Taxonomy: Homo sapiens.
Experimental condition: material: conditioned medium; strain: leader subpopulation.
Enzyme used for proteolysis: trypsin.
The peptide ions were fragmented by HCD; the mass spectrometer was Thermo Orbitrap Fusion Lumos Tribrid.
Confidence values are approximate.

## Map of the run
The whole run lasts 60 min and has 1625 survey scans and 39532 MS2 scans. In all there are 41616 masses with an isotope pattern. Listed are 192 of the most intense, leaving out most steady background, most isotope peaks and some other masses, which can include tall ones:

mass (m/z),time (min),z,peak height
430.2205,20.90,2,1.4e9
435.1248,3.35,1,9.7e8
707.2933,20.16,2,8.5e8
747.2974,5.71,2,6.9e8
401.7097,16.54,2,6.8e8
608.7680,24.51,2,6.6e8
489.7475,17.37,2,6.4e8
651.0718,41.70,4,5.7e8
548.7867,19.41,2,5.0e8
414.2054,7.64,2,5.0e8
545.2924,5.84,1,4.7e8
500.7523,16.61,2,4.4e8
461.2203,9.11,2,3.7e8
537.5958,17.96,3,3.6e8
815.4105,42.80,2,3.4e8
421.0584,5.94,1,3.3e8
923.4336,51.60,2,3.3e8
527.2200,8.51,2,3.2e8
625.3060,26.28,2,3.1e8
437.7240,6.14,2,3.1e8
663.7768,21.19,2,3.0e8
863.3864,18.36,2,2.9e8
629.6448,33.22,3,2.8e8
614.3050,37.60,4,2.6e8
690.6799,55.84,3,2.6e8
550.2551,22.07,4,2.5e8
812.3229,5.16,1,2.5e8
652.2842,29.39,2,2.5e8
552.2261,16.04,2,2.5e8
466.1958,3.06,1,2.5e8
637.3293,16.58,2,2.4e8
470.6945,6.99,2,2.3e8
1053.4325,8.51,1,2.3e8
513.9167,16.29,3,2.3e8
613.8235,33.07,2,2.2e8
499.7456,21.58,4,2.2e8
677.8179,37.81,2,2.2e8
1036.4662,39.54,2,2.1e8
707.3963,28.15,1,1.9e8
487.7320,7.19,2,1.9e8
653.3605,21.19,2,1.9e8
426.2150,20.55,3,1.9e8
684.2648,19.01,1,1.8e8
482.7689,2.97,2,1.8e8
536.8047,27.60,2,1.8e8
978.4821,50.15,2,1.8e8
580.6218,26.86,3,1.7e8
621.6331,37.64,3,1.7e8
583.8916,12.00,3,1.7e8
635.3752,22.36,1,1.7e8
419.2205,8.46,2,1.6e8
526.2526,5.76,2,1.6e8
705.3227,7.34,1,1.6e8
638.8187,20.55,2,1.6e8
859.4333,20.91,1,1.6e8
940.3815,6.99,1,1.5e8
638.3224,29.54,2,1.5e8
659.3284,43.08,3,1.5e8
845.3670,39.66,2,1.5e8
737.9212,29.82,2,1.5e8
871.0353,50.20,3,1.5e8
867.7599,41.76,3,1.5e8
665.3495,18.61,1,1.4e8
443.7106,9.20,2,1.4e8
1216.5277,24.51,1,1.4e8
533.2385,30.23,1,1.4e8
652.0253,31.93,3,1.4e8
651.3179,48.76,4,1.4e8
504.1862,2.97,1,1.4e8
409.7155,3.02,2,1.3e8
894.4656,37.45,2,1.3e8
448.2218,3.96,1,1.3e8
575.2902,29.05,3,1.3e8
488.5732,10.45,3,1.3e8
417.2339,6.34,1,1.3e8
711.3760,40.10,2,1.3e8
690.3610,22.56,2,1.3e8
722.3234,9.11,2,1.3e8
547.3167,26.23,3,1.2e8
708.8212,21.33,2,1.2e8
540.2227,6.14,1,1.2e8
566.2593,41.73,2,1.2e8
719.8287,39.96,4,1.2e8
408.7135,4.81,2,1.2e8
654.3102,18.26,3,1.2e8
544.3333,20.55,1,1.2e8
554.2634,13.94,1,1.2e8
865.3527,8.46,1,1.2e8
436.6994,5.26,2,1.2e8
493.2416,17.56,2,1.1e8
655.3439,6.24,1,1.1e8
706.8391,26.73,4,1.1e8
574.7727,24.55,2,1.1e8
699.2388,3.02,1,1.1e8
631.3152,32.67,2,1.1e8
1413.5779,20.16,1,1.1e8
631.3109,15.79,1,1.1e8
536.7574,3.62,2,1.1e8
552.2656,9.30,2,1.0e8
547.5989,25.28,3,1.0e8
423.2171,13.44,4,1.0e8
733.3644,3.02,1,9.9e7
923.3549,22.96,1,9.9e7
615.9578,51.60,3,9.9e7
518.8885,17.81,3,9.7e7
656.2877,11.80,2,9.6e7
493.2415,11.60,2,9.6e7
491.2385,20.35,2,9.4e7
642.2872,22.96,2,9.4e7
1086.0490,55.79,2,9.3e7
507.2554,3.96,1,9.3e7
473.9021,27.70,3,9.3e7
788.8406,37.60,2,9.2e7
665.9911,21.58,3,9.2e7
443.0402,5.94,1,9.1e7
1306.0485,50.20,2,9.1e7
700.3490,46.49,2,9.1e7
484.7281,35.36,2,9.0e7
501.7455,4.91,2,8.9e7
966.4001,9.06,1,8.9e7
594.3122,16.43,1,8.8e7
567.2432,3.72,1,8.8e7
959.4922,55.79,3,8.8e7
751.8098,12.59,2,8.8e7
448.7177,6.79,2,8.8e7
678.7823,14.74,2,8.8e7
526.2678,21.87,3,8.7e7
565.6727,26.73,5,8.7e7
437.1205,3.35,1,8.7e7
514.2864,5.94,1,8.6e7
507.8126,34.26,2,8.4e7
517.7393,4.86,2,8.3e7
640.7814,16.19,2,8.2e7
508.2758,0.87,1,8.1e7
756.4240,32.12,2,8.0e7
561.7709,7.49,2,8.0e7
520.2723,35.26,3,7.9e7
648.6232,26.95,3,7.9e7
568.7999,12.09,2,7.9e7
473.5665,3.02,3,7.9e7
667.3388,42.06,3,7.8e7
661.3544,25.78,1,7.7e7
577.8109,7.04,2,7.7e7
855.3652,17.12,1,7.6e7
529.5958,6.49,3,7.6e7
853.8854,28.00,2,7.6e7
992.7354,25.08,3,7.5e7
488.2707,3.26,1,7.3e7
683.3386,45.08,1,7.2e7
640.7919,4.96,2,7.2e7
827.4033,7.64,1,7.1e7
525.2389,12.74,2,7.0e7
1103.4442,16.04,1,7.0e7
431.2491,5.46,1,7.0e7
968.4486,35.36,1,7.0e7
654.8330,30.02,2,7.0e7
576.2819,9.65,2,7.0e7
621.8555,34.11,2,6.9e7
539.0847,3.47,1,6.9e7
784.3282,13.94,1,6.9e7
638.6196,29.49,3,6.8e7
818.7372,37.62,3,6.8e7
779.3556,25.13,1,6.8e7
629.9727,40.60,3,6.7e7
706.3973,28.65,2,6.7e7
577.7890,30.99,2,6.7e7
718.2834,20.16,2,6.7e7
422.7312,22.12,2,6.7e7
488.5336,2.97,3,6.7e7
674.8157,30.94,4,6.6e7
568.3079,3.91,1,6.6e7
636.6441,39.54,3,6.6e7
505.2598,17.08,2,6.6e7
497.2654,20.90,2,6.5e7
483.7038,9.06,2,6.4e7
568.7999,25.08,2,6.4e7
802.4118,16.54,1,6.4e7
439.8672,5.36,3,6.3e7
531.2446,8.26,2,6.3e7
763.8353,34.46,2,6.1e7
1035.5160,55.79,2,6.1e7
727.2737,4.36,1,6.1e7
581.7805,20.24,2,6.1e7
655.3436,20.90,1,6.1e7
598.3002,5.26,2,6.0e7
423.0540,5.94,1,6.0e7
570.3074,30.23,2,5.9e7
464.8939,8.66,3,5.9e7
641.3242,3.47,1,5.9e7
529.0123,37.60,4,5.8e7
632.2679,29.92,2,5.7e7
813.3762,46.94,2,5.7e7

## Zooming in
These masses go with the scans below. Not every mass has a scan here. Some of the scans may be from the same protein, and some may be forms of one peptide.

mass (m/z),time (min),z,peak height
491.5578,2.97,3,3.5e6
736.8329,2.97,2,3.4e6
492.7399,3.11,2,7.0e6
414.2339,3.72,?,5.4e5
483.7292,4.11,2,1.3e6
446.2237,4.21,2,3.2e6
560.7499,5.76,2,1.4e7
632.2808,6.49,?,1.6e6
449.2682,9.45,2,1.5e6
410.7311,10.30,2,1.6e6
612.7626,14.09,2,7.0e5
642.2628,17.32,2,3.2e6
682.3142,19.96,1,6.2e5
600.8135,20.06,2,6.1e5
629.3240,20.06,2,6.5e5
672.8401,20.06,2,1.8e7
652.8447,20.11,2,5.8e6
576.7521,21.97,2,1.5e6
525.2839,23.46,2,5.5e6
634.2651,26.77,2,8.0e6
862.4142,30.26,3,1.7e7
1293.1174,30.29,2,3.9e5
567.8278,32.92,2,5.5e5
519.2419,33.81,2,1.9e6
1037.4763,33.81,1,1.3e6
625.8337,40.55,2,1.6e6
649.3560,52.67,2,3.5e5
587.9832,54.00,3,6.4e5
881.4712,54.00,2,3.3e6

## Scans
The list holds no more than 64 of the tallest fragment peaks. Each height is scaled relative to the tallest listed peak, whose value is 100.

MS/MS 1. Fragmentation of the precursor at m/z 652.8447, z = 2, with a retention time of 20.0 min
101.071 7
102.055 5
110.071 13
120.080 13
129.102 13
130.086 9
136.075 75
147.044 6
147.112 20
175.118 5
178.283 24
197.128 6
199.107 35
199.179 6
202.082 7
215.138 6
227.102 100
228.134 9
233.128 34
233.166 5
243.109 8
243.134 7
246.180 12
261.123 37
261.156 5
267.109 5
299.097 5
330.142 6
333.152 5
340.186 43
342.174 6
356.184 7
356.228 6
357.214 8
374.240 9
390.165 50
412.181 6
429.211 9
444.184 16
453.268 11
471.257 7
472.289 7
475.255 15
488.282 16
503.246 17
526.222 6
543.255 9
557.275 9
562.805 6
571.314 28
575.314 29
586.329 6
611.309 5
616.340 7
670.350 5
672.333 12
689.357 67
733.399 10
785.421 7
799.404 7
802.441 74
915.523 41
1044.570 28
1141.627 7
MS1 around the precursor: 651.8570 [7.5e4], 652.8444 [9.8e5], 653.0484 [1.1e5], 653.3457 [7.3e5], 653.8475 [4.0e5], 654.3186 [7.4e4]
Peak assignments:
147.112 y1 +K
246.180 y2 +V
374.240 y3 +Q
488.282 y4 +N
575.314 y5 +S
689.357 y6 +N
802.441 y7 +I
915.523 y8 +I
1044.570 y9 +E
1141.627 y10 +P
571.314 y10^2+
261.123 b2 +YP
390.165 b3 +E
503.246 b4 +I
129.102 y1-H2O
130.086 y1-NH3
356.228 y3-H2O
357.214 y3-NH3
471.257 y4-NH3
672.333 y6-NH3
785.421 y7-NH3
562.805 y10-NH3^2+
799.404 b7-H2O
233.128 a2
475.255 a4
199.107 internal PE-CO
202.082 internal NS
215.138 internal EI-CO
227.102 internal PE
228.134 internal IN
243.109 internal NQ
243.134 internal EI
330.142 internal SNQ
340.186 internal PEI
342.174 internal NQV
429.211 internal INSN
444.184 internal NSNQ
453.268 internal PEII
101.071 imm Q
102.055 imm E
136.075 imm Y
Top candidate: YPEIINSNQVK
Certainty: 99%
Other possibilities: none close

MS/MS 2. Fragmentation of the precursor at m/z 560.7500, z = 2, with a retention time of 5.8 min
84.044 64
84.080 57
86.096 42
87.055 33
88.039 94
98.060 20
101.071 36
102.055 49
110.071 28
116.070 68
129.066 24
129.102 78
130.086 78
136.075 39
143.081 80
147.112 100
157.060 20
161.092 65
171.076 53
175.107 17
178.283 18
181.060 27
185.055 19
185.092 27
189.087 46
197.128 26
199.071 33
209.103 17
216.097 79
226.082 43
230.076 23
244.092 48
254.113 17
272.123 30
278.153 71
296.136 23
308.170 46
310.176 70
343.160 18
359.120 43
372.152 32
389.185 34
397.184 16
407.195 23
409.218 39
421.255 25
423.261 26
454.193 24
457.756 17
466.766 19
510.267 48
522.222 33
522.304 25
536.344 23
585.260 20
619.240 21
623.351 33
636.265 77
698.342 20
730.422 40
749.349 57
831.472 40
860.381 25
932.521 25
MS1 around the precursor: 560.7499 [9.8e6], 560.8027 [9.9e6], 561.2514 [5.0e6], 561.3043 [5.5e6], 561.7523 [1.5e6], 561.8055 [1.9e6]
Peak assignments:
147.112 y1 +K
278.153 y2 +M
407.195 y3 +E
522.222 y4 +D
636.265 y5 +N
749.349 y6 +I
244.092 b2 +NE
372.152 b3 +Q
129.102 y1-H2O
130.086 y1-NH3
389.185 y3-H2O
619.240 y5-NH3
860.381 y7-NH3
226.082 b2-H2O
87.055 a1
216.097 a2
343.160 internal IND
359.120 internal NDE
84.044 imm E-H2O
84.080 imm K-NH3
86.096 imm L/I
88.039 imm D
101.071 imm Q
102.055 imm E
Top candidate: NEQINDEMK
Certainty: 99%
Other possibilities: none close

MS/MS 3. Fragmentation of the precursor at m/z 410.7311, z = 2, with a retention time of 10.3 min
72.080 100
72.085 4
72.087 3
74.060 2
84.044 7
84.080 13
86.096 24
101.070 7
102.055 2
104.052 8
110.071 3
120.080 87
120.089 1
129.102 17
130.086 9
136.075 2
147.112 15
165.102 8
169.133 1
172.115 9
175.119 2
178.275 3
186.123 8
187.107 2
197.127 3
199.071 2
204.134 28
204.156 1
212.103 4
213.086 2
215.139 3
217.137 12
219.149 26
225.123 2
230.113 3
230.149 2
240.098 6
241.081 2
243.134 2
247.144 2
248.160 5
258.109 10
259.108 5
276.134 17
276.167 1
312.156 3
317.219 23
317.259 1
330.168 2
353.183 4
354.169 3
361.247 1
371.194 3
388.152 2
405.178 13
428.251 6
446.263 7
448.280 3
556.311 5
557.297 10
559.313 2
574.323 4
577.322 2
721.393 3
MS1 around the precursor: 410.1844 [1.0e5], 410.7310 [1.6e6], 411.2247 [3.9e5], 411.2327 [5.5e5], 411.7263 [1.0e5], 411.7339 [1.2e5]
Peak assignments:
147.112 y1 +K
204.134 y2 +G
317.219 y3 +L
446.263 y4 +E
574.323 y5 +Q
721.393 y6 +F
247.144 b2 +VF
129.102 y1-H2O
130.086 y1-NH3
186.123 y2-H2O
187.107 y2-NH3
428.251 y4-H2O
556.311 y5-H2O
557.297 y5-NH3
219.149 a2
215.139 internal EL-CO
225.123 internal EL-H2O
230.113 internal QE-CO
240.098 internal QE-H2O
243.134 internal EL
258.109 internal QE
276.134 internal FQ
353.183 internal QEL-H2O
371.194 internal QEL
405.178 internal FQE
72.080 imm V
84.044 imm E-H2O
84.080 imm K-NH3
86.096 imm L/I
101.070 imm Q
102.055 imm E
120.080 imm F
Top candidate: VFQELGK
Certainty: 99%
Other possibilities: none close

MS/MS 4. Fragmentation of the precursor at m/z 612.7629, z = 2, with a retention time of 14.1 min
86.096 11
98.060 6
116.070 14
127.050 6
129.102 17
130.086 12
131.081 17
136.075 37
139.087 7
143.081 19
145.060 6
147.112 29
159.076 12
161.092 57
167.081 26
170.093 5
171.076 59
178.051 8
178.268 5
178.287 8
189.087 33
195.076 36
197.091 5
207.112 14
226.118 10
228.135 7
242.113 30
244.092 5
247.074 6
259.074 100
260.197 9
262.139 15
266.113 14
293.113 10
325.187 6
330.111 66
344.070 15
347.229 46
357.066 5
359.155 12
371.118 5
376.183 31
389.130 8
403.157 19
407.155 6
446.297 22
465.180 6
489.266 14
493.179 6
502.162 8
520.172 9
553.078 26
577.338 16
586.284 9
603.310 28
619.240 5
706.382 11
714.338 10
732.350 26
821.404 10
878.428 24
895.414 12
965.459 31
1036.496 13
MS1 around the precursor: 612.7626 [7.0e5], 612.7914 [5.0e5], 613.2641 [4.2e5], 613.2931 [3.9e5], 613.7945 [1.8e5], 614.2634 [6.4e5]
Peak assignments:
147.112 y1 +K
262.139 y2 +D
376.183 y3 +N
489.266 y4 +L
603.310 y5 +N
732.350 y6 +E
895.414 y7 +Y
259.074 b2 +[-17.0265]-QM[+15.9949]
330.111 b3 +A
493.179 b4 +Y
129.102 y1-H2O
130.086 y1-NH3
359.155 y3-NH3
586.284 y5-NH3
714.338 y6-H2O
195.076 b2-CH4SO
266.113 b3-CH4SO
465.180 a4
407.155 internal YEN
86.096 imm L/I
136.075 imm Y
Top candidate: [-17.0265]-QM[+15.9949]AYENLNDK
Certainty: 99%
Other possibilities: none close

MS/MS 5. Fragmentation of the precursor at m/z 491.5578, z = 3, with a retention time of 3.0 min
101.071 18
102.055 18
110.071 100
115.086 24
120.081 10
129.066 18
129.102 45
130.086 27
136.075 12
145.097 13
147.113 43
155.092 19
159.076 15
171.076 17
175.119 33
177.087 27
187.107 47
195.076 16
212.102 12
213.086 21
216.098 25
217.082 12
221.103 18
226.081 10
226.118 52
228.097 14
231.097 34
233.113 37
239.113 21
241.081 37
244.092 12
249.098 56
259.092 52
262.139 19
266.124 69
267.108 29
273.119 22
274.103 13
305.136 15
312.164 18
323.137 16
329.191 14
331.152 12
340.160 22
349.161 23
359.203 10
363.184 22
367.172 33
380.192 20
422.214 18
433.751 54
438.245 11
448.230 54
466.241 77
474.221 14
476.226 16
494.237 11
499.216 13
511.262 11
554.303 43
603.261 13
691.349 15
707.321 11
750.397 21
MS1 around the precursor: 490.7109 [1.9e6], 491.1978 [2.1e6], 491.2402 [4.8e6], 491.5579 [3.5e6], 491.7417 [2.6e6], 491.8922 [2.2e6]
Peak assignments:
147.113 y1 +K
262.139 y2 +D
363.184 y3 +T
707.321 y6 +SQE
267.108 b2 +EH
380.192 b3 +L
494.237 b4 +N
340.160 b6^2+ +QG
129.102 y1-H2O
130.086 y1-NH3
474.221 y4-H2O
603.261 y5-NH3
249.098 b2-H2O
476.226 b4-H2O
331.152 b6-H2O^2+
102.055 a1
239.113 a2
466.241 a4
273.119 internal QGS
101.071 imm Q
110.071 imm H
Top candidate: EHLNQGSSQETDK
Certainty: 99%
Other possibilities: none close

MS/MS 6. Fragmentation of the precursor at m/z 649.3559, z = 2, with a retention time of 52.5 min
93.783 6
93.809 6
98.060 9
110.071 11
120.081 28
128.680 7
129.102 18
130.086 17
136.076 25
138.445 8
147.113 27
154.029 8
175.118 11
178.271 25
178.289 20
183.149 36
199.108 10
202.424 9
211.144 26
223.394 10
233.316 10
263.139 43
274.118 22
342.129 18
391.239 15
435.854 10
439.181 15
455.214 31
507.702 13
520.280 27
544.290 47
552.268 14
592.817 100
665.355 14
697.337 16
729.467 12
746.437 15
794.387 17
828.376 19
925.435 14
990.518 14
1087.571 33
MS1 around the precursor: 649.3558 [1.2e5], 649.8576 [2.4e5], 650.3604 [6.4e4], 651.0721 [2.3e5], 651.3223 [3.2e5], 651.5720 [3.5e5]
Peak assignments:
147.113 y1 +K
391.239 y3 +ML
520.280 y4 +E
990.518 y8
1087.571 y9 +P
544.290 y9^2+
592.817 y10^2+ +P
211.144 b2 +IP
552.268 b5 +PED
665.355 b6 +L
129.102 y1-H2O
130.086 y1-NH3
183.149 a2
342.129 internal PED
439.181 internal PPED
455.214 internal PEDL
697.337 internal PEDLIE
Top candidate: IPPEDLIEMLK
Certainty: 99%
Other possibilities: none close

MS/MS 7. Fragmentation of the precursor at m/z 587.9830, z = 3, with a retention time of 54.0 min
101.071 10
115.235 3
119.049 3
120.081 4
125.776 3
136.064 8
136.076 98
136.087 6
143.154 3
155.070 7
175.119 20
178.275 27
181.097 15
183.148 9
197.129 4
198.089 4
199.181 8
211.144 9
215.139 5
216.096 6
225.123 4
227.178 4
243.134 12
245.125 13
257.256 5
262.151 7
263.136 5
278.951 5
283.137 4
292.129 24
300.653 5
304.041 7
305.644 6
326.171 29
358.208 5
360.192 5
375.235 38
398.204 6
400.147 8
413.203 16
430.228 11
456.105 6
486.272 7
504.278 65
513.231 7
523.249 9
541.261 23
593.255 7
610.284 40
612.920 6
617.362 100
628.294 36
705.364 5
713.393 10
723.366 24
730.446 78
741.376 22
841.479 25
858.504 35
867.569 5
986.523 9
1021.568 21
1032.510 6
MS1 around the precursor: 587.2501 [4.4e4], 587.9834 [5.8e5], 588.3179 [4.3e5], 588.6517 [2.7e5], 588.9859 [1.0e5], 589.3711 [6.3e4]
Peak assignments:
175.119 y1 +R
262.151 y2 +S
375.235 y3 +I
504.278 y4 +E
617.362 y5 +I
730.446 y6 +L
858.504 y7 +Q
1021.568 y8 +Y
211.144 b2 +PL
326.171 b3 +D
413.203 b4 +S
541.261 b5 +Q
628.294 b6 +S
741.376 b7 +I
245.125 y2-NH3
358.208 y3-NH3
486.272 y4-H2O
841.479 y7-NH3
523.249 b5-H2O
610.284 b6-H2O
723.366 b7-H2O
183.148 a2
198.089 internal SQ-H2O
215.139 internal IE-CO
216.096 internal SQ
225.123 internal IE-H2O
243.134 internal IE
292.129 internal YQ
101.071 imm Q
136.076 imm Y
Top candidate: PLDSQSIYQLIEISR
Certainty: 99%
Other possibilities: none close

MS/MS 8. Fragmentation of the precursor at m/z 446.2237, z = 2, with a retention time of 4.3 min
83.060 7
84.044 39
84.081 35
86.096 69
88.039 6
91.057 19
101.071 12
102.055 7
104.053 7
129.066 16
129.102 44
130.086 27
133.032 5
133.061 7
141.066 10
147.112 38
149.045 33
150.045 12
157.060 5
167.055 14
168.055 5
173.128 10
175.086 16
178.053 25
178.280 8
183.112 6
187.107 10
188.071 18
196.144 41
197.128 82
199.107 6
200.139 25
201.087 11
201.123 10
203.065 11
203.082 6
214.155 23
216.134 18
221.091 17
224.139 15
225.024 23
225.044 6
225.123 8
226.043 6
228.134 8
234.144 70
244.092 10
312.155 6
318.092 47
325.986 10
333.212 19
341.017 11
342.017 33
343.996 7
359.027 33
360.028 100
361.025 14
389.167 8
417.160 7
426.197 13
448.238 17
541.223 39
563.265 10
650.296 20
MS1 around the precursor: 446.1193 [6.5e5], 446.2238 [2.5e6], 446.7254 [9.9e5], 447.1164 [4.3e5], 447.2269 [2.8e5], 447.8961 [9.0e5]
Peak assignments:
147.112 y1 +K
234.144 y2 +S
333.212 y3 +V
448.238 y4 +D
563.265 y5 +D
650.296 y6 +S
129.102 y1-H2O
130.086 y1-NH3
216.134 y2-H2O
224.139 b2-H2O
225.123 b2-NH3
312.155 b3-NH3
426.197 b4-H2O
541.223 b5-H2O
101.071 a1
214.155 a2
318.092 internal SDD
417.160 internal SDDV
84.044 imm Q-NH3
84.081 imm K-NH3
86.096 imm L/I
88.039 imm D
Top candidate: QLSDDVSK
Certainty: 99%
Other possibilities: none close

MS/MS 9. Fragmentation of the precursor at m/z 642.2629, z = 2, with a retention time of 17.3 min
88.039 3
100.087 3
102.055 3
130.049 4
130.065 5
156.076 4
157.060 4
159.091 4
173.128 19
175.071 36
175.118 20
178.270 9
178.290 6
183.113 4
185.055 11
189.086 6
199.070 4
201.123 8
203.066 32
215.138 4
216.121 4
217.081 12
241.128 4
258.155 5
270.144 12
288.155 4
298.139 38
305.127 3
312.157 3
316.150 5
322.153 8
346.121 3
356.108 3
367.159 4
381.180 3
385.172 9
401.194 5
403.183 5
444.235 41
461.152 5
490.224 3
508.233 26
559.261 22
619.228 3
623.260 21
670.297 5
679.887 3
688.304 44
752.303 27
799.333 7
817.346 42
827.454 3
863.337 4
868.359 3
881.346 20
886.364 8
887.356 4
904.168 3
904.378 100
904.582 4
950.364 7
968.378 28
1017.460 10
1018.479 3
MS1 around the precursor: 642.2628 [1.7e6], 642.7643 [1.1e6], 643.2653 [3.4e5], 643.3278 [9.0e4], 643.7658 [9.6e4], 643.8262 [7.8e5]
Peak assignments:
175.118 y1 +R
322.153 y2 +M[+15.9949]
508.233 y3 +W
623.260 y4 +D
752.303 y5 +E
881.346 y6 +E
968.378 y7 +S
203.066 b2 +DS
316.150 b3 +L
403.183 b4 +S
258.155 y2-CH4SO
305.127 y2-NH3
444.235 y3-CH4SO
490.224 y3-H2O
559.261 y4-CH4SO
688.304 y5-CH4SO
817.346 y6-CH4SO
863.337 y6-H2O
904.378 y7-CH4SO
950.364 y7-H2O
1017.460 y8-CH4SO
185.055 b2-H2O
298.139 b3-H2O
385.172 b4-H2O
88.039 a1
175.071 a2
288.155 a3
173.128 internal SL-CO
183.113 internal SL-H2O
189.086 internal SE-CO
199.070 internal SE-H2O
201.123 internal SL
217.081 internal SE
346.121 internal SEE
461.152 internal SEED
102.055 imm E
159.091 imm W
Top candidate: DSLSEEDWM[+15.9949]R
Certainty: 99%
Other possibilities: none close

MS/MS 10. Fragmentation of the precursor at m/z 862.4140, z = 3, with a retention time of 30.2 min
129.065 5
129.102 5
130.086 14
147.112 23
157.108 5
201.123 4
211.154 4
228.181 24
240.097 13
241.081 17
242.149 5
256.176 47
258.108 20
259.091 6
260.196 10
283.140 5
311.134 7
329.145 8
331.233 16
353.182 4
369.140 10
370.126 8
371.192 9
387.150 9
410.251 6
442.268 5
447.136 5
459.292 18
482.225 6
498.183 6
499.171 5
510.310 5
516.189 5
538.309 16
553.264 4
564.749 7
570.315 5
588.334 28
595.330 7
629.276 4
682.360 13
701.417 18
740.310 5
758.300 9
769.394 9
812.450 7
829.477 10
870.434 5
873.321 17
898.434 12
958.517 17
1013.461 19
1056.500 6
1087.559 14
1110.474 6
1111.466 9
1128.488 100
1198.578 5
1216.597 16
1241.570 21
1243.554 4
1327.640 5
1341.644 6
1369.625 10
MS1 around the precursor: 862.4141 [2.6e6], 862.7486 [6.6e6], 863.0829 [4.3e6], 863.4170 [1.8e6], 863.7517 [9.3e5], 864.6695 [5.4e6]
Peak assignments:
147.112 y1 +K
260.196 y2 +I
331.233 y3 +A
459.292 y4 +Q
588.334 y5 +E
701.417 y6 +I
829.477 y7 +Q
958.517 y8 +E
1087.559 y9 +E
1216.597 y10 +E
256.176 b2 +RV
410.251 b4 +PG
538.309 b5 +Q
595.330 b6 +G
682.360 b7 +S
769.394 b8 +S
898.434 b9 +E
1013.461 b10 +D
1128.488 b11 +D
564.749 b11^2+
1241.570 b12 +L
1369.625 b13 +Q
129.102 y1-H2O
130.086 y1-NH3
442.268 y4-NH3
812.450 y7-NH3
1327.640 y11-NH3
1110.474 b11-H2O
1111.466 b11-NH3
228.181 a2
510.310 a5
870.434 a9
1341.644 a13
240.097 internal QE-H2O
241.081 internal EE-H2O
242.149 internal LQ
258.108 internal QE
259.091 internal EE
283.140 internal PGQ
311.134 internal EQA-H2O
329.145 internal EQA
353.182 internal LQE-H2O
369.140 internal QEE-H2O
371.192 internal LQE
387.150 internal QEE
447.136 internal SEDD
516.189 internal QEEE
Top candidate: RVPGQGSSEDDLQEEEQIEQAIK
Certainty: 99%
Other possibilities: none close

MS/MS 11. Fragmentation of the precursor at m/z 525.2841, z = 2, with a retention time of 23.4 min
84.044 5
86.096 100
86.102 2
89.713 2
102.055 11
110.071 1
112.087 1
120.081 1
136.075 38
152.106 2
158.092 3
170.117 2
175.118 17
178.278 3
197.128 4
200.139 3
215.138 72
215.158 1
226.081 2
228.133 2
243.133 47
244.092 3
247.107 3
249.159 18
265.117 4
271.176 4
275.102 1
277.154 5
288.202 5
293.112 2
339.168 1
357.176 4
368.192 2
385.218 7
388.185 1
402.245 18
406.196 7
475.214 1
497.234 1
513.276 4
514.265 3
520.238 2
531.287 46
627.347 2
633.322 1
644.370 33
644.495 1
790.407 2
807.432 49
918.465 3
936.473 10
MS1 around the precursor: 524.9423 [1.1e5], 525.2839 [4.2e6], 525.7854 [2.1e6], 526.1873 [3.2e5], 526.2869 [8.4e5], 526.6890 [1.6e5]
Peak assignments:
175.118 y1 +R
288.202 y2 +L
402.245 y3 +N
531.287 y4 +E
644.370 y5 +I
807.432 y6 +Y
936.473 y7 +E
243.133 b2 +LE
406.196 b3 +Y
158.092 y1-NH3
271.176 y2-NH3
385.218 y3-NH3
513.276 y4-H2O
514.265 y4-NH3
627.347 y5-NH3
790.407 y6-NH3
918.465 y7-H2O
388.185 b3-H2O
215.138 a2
200.139 internal NL-CO
226.081 internal EN-H2O
228.133 internal NL
244.092 internal EN
249.159 internal YI-CO
265.117 internal EY-CO
275.102 internal EY-H2O
277.154 internal YI
293.112 internal EY
339.168 internal IEN-H2O
357.176 internal IEN
520.238 internal YIEN
84.044 imm E-H2O
86.096 imm L/I
102.055 imm E
112.087 imm R-NH3
136.075 imm Y
Top candidate: LEYIENLR
Certainty: 99%
Other possibilities: none close

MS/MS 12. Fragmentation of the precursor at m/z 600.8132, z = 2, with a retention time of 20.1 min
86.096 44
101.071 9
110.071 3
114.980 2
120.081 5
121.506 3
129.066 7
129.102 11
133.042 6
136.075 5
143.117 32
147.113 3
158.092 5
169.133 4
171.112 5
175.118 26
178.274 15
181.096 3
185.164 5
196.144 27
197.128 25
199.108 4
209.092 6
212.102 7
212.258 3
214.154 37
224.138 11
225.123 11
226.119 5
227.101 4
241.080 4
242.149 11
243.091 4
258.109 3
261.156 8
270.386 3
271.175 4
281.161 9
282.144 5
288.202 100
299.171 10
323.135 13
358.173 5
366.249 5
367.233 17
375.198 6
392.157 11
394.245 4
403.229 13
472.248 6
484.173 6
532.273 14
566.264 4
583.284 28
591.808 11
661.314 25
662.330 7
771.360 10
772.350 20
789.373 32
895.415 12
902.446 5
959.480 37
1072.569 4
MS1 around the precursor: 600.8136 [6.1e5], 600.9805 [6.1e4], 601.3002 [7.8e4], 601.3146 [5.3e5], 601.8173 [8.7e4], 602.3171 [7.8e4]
Peak assignments:
175.118 y1 +R
288.202 y2 +L
403.229 y3 +D
532.273 y4 +E
661.314 y5 +E
789.373 y6 +Q
902.446 y7 +I
959.480 y8 +G
1072.569 y9 +L
242.149 b2 +QL
299.171 b3 +G
158.092 y1-NH3
771.360 y6-H2O
772.350 y6-NH3
224.138 b2-H2O
225.123 b2-NH3
281.161 b3-H2O
282.144 b3-NH3
394.245 b4-H2O
895.415 b8-H2O
101.071 a1
214.154 a2
271.175 a3
591.808 precursor-H2O^2+
143.117 internal LG-CO
171.112 internal LG
258.109 internal QE
86.096 imm L/I
Top candidate: QLGIQEEDLR
Certainty: 99%
Other possibilities: none close

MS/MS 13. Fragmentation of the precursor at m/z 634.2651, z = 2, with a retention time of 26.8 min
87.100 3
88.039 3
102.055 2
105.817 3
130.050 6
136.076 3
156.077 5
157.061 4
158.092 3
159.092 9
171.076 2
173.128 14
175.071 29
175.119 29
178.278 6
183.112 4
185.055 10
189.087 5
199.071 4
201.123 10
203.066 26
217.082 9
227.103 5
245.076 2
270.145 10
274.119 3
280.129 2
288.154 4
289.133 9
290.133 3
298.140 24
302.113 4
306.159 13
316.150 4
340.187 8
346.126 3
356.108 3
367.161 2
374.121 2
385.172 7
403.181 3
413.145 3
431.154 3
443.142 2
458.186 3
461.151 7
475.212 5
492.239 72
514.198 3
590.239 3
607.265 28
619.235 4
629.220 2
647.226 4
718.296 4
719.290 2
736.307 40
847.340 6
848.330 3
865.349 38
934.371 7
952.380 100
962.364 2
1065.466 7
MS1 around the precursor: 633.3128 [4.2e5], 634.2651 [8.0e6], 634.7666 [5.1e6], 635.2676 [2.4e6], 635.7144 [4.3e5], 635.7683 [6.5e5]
Compared with scan 9, the neutral mass is about 16.00 Da lighter. Recurring here: that scan's b2, b3, b4 and y1. Shifted by that mass: that scan's y2 to 306.159, y3 to 492.239, y4 to 607.265, y5 to 736.307, y6 to 865.349.
Peak assignments:
175.119 y1 +R
306.159 y2 +M
492.239 y3 +W
607.265 y4 +D
736.307 y5 +E
865.349 y6 +E
952.380 y7 +S
1065.466 y8 +L
203.066 b2 +DS
316.150 b3 +L
403.181 b4 +S
962.364 b8
158.092 y1-NH3
289.133 y2-NH3
475.212 y3-NH3
590.239 y4-NH3
718.296 y5-H2O
847.340 y6-H2O
848.330 y6-NH3
934.371 y7-H2O
185.055 b2-H2O
298.140 b3-H2O
385.172 b4-H2O
88.039 a1
175.071 a2
288.154 a3
173.128 internal SL-CO
183.112 internal SL-H2O
189.087 internal SE-CO
199.071 internal SE-H2O
201.123 internal SL
217.082 internal SE
245.076 internal ED
274.119 internal DW-CO
302.113 internal DW
346.126 internal SEE
356.108 internal EED-H2O
374.121 internal EED
413.145 internal EDW-H2O
431.154 internal EDW
461.151 internal SEED
102.055 imm E
159.092 imm W
Top candidate: DSLSEEDWMR
Certainty: 99%
Other possibilities: none close

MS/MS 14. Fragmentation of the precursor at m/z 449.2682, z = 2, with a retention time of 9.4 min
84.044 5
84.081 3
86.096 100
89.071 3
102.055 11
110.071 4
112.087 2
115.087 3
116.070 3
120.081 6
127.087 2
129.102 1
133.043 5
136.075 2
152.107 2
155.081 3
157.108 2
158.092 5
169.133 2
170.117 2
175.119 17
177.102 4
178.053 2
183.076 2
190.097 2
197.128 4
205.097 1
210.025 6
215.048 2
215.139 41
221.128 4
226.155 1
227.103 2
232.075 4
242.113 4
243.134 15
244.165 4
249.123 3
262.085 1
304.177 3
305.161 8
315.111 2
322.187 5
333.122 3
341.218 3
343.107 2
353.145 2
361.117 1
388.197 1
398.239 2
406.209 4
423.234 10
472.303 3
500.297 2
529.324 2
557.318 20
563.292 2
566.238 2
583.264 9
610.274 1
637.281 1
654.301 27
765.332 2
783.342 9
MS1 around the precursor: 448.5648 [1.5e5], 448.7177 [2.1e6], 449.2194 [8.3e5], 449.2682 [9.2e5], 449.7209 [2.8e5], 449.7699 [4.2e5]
Peak assignments:
244.165 y2 +PK
341.218 y3 +P
398.239 y4 +G
304.177 b2 +RF
500.297 b4 +PV
557.318 b5 +G
129.102 y1-H2O
226.155 y2-H2O
472.303 a4
529.324 a5
84.081 imm K-NH3
112.087 imm R-NH3
120.081 imm F
Top candidate: RFPVGPPK
Certainty: 90%
Other possibilities: none close

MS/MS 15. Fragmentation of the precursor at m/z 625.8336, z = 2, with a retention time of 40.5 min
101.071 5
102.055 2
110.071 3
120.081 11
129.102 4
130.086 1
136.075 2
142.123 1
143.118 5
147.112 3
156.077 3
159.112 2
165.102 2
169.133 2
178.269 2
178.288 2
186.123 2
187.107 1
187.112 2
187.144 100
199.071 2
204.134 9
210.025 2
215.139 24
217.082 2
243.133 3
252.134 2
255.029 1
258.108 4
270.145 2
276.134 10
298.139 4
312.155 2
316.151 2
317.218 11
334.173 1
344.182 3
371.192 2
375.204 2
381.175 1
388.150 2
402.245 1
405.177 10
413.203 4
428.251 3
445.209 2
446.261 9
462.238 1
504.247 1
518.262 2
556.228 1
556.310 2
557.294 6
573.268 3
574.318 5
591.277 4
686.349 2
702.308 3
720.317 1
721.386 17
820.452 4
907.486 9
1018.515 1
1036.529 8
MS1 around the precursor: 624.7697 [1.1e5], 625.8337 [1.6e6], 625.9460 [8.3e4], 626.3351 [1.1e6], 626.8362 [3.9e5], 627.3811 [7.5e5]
Against scan 3, the neutral mass is about 430.21 Da heavier. Shared peaks include scan 3's y1, y2, y3, y4, y5 and y6.
Peak assignments:
147.112 y1 +K
204.134 y2 +G
317.218 y3 +L
446.261 y4 +E
574.318 y5 +Q
721.386 y6 +F
820.452 y7 +V
907.486 y8 +S
1036.529 y9 +E
215.139 b2 +TL
344.182 b3 +E
129.102 y1-H2O
130.086 y1-NH3
186.123 y2-H2O
187.107 y2-NH3
428.251 y4-H2O
556.310 y5-H2O
557.294 y5-NH3
1018.515 y9-H2O
413.203 b4-H2O
187.144 a2
199.071 internal ES-H2O
217.082 internal ES
243.133 internal LE
258.108 internal QE
276.134 internal FQ
298.139 internal ESV-H2O
316.151 internal ESV
334.173 internal SVF
371.192 internal QEL
375.204 internal VFQ
405.177 internal FQE
504.247 internal VFQE
518.262 internal FQEL
101.071 imm Q
102.055 imm E
120.081 imm F
Top candidate: TLESVFQELGK
Certainty: 99%
Other possibilities: none close

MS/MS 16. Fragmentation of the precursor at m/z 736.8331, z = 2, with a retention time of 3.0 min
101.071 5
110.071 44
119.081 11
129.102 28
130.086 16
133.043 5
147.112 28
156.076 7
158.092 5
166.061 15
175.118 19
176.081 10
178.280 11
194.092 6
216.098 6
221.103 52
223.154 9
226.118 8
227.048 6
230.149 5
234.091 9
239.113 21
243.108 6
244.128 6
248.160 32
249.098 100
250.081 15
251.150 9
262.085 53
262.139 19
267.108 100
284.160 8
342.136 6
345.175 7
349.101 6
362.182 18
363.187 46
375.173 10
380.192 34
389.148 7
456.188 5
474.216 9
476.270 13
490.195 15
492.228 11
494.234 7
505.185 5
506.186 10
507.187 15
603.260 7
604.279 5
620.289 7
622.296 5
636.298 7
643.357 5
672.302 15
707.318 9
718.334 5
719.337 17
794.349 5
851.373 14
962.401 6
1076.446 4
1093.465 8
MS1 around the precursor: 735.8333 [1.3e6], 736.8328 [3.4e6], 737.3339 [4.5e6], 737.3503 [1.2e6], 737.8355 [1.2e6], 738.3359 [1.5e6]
The same neutral mass as scan 5, in a different charge state and at about the same time. Recurring here: scan 5's b2, b3, b4, y1, y2, y3 and y6.
Peak assignments:
147.112 y1 +K
262.139 y2 +D
363.187 y3 +T
492.228 y4 +E
620.289 y5 +Q
707.318 y6 +S
794.349 y7 +S
851.373 y8 +G
1093.465 y10 +NQ
267.108 b2 +EH
380.192 b3 +L
494.234 b4 +N
622.296 b5 +Q
129.102 y1-H2O
130.086 y1-NH3
244.128 y2-H2O
345.175 y3-H2O
474.216 y4-H2O
603.260 y5-NH3
962.401 y9-NH3
1076.446 y10-NH3
249.098 b2-H2O
362.182 b3-H2O
604.279 b5-H2O
239.113 a2
216.098 internal SQ
223.154 internal HL-CO
243.108 internal NQ
251.150 internal HL
101.071 imm Q
110.071 imm H
Top candidate: EHLNQGSSQETDK
Certainty: 99%
Other possibilities: none close

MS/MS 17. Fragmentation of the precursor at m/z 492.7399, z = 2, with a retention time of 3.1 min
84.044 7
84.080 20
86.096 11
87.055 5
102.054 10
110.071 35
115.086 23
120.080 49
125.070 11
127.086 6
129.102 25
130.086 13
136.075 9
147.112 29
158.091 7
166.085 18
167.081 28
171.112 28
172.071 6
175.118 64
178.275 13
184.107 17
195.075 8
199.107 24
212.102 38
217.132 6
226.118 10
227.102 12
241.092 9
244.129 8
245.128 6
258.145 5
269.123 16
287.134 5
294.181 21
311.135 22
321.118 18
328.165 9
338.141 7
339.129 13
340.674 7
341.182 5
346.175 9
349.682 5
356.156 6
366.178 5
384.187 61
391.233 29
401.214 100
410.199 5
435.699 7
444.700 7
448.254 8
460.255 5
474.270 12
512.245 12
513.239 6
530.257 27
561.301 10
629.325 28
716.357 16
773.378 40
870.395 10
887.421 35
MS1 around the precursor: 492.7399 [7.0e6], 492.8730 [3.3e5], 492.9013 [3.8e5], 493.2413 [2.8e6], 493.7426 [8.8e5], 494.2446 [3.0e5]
Peak assignments:
175.118 y1 +R
401.214 y3 +PE
530.257 y4 +E
629.325 y5 +V
716.357 y6 +S
773.378 y7 +G
887.421 y8 +N
212.102 b2 +PN
269.123 b3 +G
356.156 b4 +S
158.091 y1-NH3
287.134 y2-NH3
384.187 y3-NH3
512.245 y4-H2O
870.395 y8-NH3
435.699 y8-NH3^2+
195.075 b2-NH3
339.129 b4-NH3
184.107 a2
172.071 internal NG
199.107 internal EP-CO
226.118 internal GSV-H2O
227.102 internal EP
244.129 internal GSV
84.044 imm E-H2O
87.055 imm N
102.054 imm E
Top candidate: PNGSVEPER
Certainty: 99%
Other possibilities: none close

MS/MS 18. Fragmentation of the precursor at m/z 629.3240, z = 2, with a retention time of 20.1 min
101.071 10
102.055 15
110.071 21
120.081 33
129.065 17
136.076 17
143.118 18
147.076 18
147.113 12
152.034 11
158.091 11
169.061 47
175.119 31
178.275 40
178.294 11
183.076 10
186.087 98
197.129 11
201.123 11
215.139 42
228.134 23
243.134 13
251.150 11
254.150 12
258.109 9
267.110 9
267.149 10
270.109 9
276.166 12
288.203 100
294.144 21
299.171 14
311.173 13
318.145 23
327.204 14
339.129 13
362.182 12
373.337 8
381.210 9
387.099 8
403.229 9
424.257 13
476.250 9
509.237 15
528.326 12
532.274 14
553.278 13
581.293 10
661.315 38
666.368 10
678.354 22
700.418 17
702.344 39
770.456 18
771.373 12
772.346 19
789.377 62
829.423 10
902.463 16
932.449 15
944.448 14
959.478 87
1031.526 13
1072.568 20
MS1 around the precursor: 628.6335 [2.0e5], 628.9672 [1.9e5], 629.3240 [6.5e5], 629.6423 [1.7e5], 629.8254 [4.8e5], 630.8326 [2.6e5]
Compared with scan 12, the neutral mass is about 57.02 Da heavier. The two peak together, so the shorter may have broken off the longer in the ion source. The peaks in common include that scan's y2, y3, y4, y5, y6, y7, y8 and y9. Moved by the same mass: that scan's b2 to 299.171 (b3 here).
Peak assignments:
175.119 y1 +R
288.203 y2 +L
403.229 y3 +D
532.274 y4 +E
661.315 y5 +E
789.377 y6 +Q
902.463 y7 +I
959.478 y8 +G
1072.568 y9 +L
186.087 b2 +GQ
299.171 b3 +L
772.346 y6-NH3
169.061 b2-NH3
158.091 a2
258.109 internal QE
101.071 imm Q
102.055 imm E
Top candidate: GQLGIQEEDLR
Certainty: 99%
Other possibilities: none close

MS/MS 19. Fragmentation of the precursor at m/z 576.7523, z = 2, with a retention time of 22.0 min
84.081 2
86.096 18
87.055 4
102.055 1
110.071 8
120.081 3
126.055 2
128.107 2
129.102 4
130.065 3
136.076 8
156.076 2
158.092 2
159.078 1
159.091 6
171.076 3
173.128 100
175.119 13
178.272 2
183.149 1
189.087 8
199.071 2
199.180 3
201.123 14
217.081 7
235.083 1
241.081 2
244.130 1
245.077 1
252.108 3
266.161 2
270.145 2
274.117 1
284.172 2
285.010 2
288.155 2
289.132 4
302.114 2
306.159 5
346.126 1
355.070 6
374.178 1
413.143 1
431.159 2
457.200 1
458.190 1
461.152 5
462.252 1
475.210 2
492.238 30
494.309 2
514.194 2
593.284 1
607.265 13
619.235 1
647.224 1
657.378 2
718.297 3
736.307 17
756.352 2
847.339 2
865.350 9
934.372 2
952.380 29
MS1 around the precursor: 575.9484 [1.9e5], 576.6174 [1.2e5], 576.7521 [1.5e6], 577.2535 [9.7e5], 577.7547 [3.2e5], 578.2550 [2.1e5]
Against scan 13, this peptide measures about 115.03 Da lighter. The peaks in common include scan 13's y1, y2, y3, y4, y5, y6 and y7. Shifted by that mass: that scan's b3 to 201.123 (b2 here), b4 to 288.155 (b3 here), b8 to 847.339 (b7 here).
Peak assignments:
175.119 y1 +R
306.159 y2 +M
492.238 y3 +W
607.265 y4 +D
736.307 y5 +E
865.350 y6 +E
952.380 y7 +S
201.123 b2 +SL
288.155 b3 +S
847.339 b7
158.092 y1-NH3
289.132 y2-NH3
475.210 y3-NH3
718.297 y5-H2O
934.372 y7-H2O
270.145 b3-H2O
173.128 a2
189.087 internal SE-CO
199.071 internal SE-H2O
217.081 internal SE
245.077 internal ED
274.117 internal DW-CO
302.114 internal DW
346.126 internal SEE
413.143 internal EDW-H2O
431.159 internal EDW
461.152 internal SEED
86.096 imm L/I
102.055 imm E
159.091 imm W
Top candidate: SLSEEDWMR
Certainty: 99%
Other possibilities: none close

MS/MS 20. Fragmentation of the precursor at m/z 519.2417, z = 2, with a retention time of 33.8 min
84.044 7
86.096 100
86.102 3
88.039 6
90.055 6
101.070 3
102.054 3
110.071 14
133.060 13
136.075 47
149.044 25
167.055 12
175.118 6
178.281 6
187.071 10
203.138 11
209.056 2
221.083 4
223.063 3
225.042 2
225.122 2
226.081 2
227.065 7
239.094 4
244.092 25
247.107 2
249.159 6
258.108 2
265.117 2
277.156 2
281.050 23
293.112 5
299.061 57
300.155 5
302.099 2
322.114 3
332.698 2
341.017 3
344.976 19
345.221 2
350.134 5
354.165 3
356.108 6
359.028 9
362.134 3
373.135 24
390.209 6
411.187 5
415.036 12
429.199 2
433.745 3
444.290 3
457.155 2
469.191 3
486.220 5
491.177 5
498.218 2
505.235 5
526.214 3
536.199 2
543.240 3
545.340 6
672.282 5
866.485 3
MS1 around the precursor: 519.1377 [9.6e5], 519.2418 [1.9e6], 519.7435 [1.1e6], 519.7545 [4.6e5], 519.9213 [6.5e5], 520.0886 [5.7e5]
Peak assignments:
90.055 y1 +A
203.138 y2 +L
244.092 b2 +DQ
373.135 b3 +E
486.220 b4 +L
543.240 b5 +G
672.282 b6 +E
226.081 b2-H2O
227.065 b2-NH3
356.108 b3-NH3
469.191 b4-NH3
526.214 b5-NH3
88.039 a1
187.071 internal GE
249.159 internal YL-CO
258.108 internal QE
265.117 internal EY-CO
277.156 internal YL
293.112 internal EY
300.155 internal ELG
350.134 internal GEY
429.199 internal ELGE
84.044 imm E-H2O
86.096 imm L/I
101.070 imm Q
102.054 imm E
136.075 imm Y
Top candidate: DQELGEYLA
Certainty: 99%
Other possibilities: none close

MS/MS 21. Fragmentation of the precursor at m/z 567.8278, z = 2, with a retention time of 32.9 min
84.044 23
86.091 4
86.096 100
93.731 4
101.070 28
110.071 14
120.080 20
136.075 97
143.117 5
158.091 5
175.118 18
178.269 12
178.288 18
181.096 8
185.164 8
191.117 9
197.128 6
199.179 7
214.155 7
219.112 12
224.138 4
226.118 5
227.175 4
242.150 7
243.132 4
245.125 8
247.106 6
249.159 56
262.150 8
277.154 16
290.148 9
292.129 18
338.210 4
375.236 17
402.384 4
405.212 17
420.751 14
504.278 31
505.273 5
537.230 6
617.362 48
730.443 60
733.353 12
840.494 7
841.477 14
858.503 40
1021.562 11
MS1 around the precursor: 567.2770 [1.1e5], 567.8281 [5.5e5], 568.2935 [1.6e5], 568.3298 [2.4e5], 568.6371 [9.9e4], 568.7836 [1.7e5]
Compared with scan 7, the neutral mass is about 627.29 Da lighter. Recurring here: scan 7's y1, y2, y3, y4, y5, y6, y7 and y8.
Peak assignments:
175.118 y1 +R
262.150 y2 +S
375.236 y3 +I
504.278 y4 +E
617.362 y5 +I
730.443 y6 +L
858.503 y7 +Q
1021.562 y8 +Y
277.154 b2 +IY
405.212 b3 +Q
158.091 y1-NH3
245.125 y2-NH3
840.494 y7-H2O
841.477 y7-NH3
420.751 y7-H2O^2+
249.159 a2
199.179 internal LI-CO
214.155 internal QL-CO
227.175 internal LI
242.150 internal QL
243.132 internal IE
292.129 internal YQ
84.044 imm E-H2O
86.096 imm L/I
101.070 imm Q
136.075 imm Y
Top candidate: IYQLIEISR
Certainty: 99%
Other possibilities: none close

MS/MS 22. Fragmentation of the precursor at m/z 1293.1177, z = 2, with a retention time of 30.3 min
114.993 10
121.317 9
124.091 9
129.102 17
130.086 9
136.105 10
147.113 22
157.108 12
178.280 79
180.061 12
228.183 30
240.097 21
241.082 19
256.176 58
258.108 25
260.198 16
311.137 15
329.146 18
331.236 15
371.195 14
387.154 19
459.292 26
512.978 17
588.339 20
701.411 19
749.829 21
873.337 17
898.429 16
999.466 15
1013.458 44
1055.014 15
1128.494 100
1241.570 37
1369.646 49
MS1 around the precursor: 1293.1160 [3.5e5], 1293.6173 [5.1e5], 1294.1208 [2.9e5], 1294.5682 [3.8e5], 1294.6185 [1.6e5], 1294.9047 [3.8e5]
The same neutral mass as scan 10, at another charge and at about the same time. Shared peaks include that scan's b12, b13, y1, y2, y3, y4, y5 and y6.
Peak assignments:
147.113 y1 +K
260.198 y2 +I
331.236 y3 +A
459.292 y4 +Q
588.339 y5 +E
701.411 y6 +I
256.176 b2 +RV
898.429 b9
1013.458 b10 +D
1128.494 b11 +D
1241.570 b12 +L
1369.646 b13 +Q
749.829 b14^2+ +E
999.466 b18^2+
129.102 y1-H2O
130.086 y1-NH3
228.183 a2
240.097 internal QE-H2O
258.108 internal QE
311.137 internal EQA-H2O
329.146 internal EQA
371.195 internal LQE
387.154 internal QEE
Top candidate: RVPGQGSSEDDLQEEEQIEQAIK
Certainty: 99%
Other possibilities: none close

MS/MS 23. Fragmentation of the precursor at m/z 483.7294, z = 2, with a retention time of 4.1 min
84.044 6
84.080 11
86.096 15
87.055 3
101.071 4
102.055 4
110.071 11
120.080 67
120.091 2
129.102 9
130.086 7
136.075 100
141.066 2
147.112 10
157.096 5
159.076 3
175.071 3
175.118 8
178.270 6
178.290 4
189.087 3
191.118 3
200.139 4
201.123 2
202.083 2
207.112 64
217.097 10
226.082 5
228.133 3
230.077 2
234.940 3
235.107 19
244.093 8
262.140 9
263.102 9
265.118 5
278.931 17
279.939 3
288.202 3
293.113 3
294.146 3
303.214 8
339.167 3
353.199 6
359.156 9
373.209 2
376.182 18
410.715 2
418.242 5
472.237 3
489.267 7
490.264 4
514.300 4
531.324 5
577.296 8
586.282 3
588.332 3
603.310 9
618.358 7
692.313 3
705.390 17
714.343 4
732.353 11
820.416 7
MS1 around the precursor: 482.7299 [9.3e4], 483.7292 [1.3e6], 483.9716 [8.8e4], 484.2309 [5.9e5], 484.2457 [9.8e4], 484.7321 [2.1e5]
Relative to scan 4, the neutral mass is about 258.07 Da lighter. The peaks in common include that scan's y1, y2, y3, y4, y5 and y6. Moved by the same mass: scan 4's b4 to 235.107 (b2 here).
Peak assignments:
147.112 y1 +K
262.140 y2 +D
376.182 y3 +N
489.267 y4 +L
603.310 y5 +N
732.353 y6 +E
235.107 b2 +AY
129.102 y1-H2O
130.086 y1-NH3
359.156 y3-NH3
472.237 y4-NH3
586.282 y5-NH3
714.343 y6-H2O
217.097 b2-H2O
207.112 a2
200.139 internal NL-CO
202.083 internal ND-CO
226.082 internal EN-H2O
228.133 internal NL
230.077 internal ND
244.093 internal EN
265.118 internal YE-CO
293.113 internal YE
84.044 imm E-H2O
84.080 imm K-NH3
86.096 imm L/I
87.055 imm N
102.055 imm E
136.075 imm Y
Top candidate: AYENLNDK
Certainty: 99%
Other possibilities: none close

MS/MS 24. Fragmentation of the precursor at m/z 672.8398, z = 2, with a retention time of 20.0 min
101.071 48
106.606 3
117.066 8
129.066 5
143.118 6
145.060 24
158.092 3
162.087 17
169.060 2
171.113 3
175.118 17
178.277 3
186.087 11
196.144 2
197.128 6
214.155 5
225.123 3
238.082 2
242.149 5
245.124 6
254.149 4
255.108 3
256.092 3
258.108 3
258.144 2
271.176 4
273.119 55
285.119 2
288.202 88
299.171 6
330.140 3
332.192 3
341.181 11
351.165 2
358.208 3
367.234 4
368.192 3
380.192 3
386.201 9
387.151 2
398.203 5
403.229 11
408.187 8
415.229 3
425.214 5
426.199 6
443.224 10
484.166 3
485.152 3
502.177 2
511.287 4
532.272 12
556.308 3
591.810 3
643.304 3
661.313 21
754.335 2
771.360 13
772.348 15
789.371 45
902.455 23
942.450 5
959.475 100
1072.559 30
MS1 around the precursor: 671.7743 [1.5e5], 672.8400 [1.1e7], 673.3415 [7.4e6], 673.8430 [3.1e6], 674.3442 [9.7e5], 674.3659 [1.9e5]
Compared with scan 18, this peptide measures about 87.03 Da heavier. The two peak together, so the shorter may have broken off the longer in the ion source. Shared peaks include scan 18's y2, y3, y4, y5, y6, y7, y8 and y9. Shifted by that mass: that scan's b2 to 273.119 (b3 here), b3 to 386.201 (b4 here).
Peak assignments:
175.118 y1 +R
288.202 y2 +L
403.229 y3 +D
532.272 y4 +E
661.313 y5 +E
789.371 y6 +Q
902.455 y7 +I
959.475 y8 +G
1072.559 y9 +L
145.060 b2 +SG
273.119 b3 +Q
386.201 b4 +L
443.224 b5 +G
556.308 b6 +I
942.450 b9 +QEE
158.092 y1-NH3
271.176 y2-NH3
643.304 y5-H2O
771.360 y6-H2O
772.348 y6-NH3
591.810 y10-H2O^2+
255.108 b3-H2O
256.092 b3-NH3
368.192 b4-H2O
425.214 b5-H2O
426.199 b5-NH3
117.066 a2
245.124 a3
358.208 a4
415.229 a5
143.118 internal LG-CO
171.113 internal LG
186.087 internal GQ
214.155 internal QL-CO
242.149 internal QL
258.108 internal QE
299.171 internal GQL
387.151 internal QEE
502.177 internal QEED
101.071 imm Q
Top candidate: SGQLGIQEEDLR
Certainty: 99%
Other possibilities: none close

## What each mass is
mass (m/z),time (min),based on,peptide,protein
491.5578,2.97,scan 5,EHLNQGSSQETDK,SCG2
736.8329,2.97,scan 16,EHLNQGSSQETDK,SCG2
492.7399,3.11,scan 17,PNGSVEPER,SCG2
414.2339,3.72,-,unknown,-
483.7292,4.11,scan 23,AYENLNDK,SCG2
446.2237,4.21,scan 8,QLSDDVSK,SCG2
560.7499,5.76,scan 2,NEQINDEMK,SCG2
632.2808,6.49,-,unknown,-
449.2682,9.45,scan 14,RFPVGPPK,SCG2
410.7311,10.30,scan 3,VFQELGK,SCG2
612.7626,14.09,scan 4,[-17.0265]-QM[+15.9949]AYENLNDK,SCG2
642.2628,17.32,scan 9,DSLSEEDWM[+15.9949]R,SCG2
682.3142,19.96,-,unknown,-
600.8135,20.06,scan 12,QLGIQEEDLR,SCG2
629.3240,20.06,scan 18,GQLGIQEEDLR,SCG2
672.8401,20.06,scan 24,SGQLGIQEEDLR,SCG2
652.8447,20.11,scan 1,YPEIINSNQVK,SCG2
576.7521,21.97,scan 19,SLSEEDWMR,SCG2
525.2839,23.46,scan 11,LEYIENLR,SCG2
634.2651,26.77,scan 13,DSLSEEDWMR,SCG2
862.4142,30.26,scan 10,RVPGQGSSEDDLQEEEQIEQAIK,SCG2
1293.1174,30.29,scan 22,RVPGQGSSEDDLQEEEQIEQAIK,SCG2
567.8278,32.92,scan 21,IYQLIEISR,SCG2
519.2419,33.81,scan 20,DQELGEYLA,SCG2
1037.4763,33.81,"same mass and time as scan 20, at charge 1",DQELGEYLA,SCG2
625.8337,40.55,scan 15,TLESVFQELGK,SCG2
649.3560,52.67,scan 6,IPPEDLIEMLK,SCG2
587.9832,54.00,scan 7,PLDSQSIYQLIEISR,SCG2
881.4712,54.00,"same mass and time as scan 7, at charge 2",PLDSQSIYQLIEISR,SCG2

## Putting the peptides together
- Scans 1, 2, 3, 4, 5, 6, 7, 8, 9, 10, 11, 12, 13, 14, 15, 16, 17, 18, 19, 20, 21, 22, 23 and 24: 21 peptides of Secretogranin-2 (SCG2, P13521). These scans cover residues 59-66, 103-112, 197-207, 275-283, 285-296, 302-309, 342-356, 360-370, 375-383, 491-509, 515-561 and 568-575 of its 617 residues.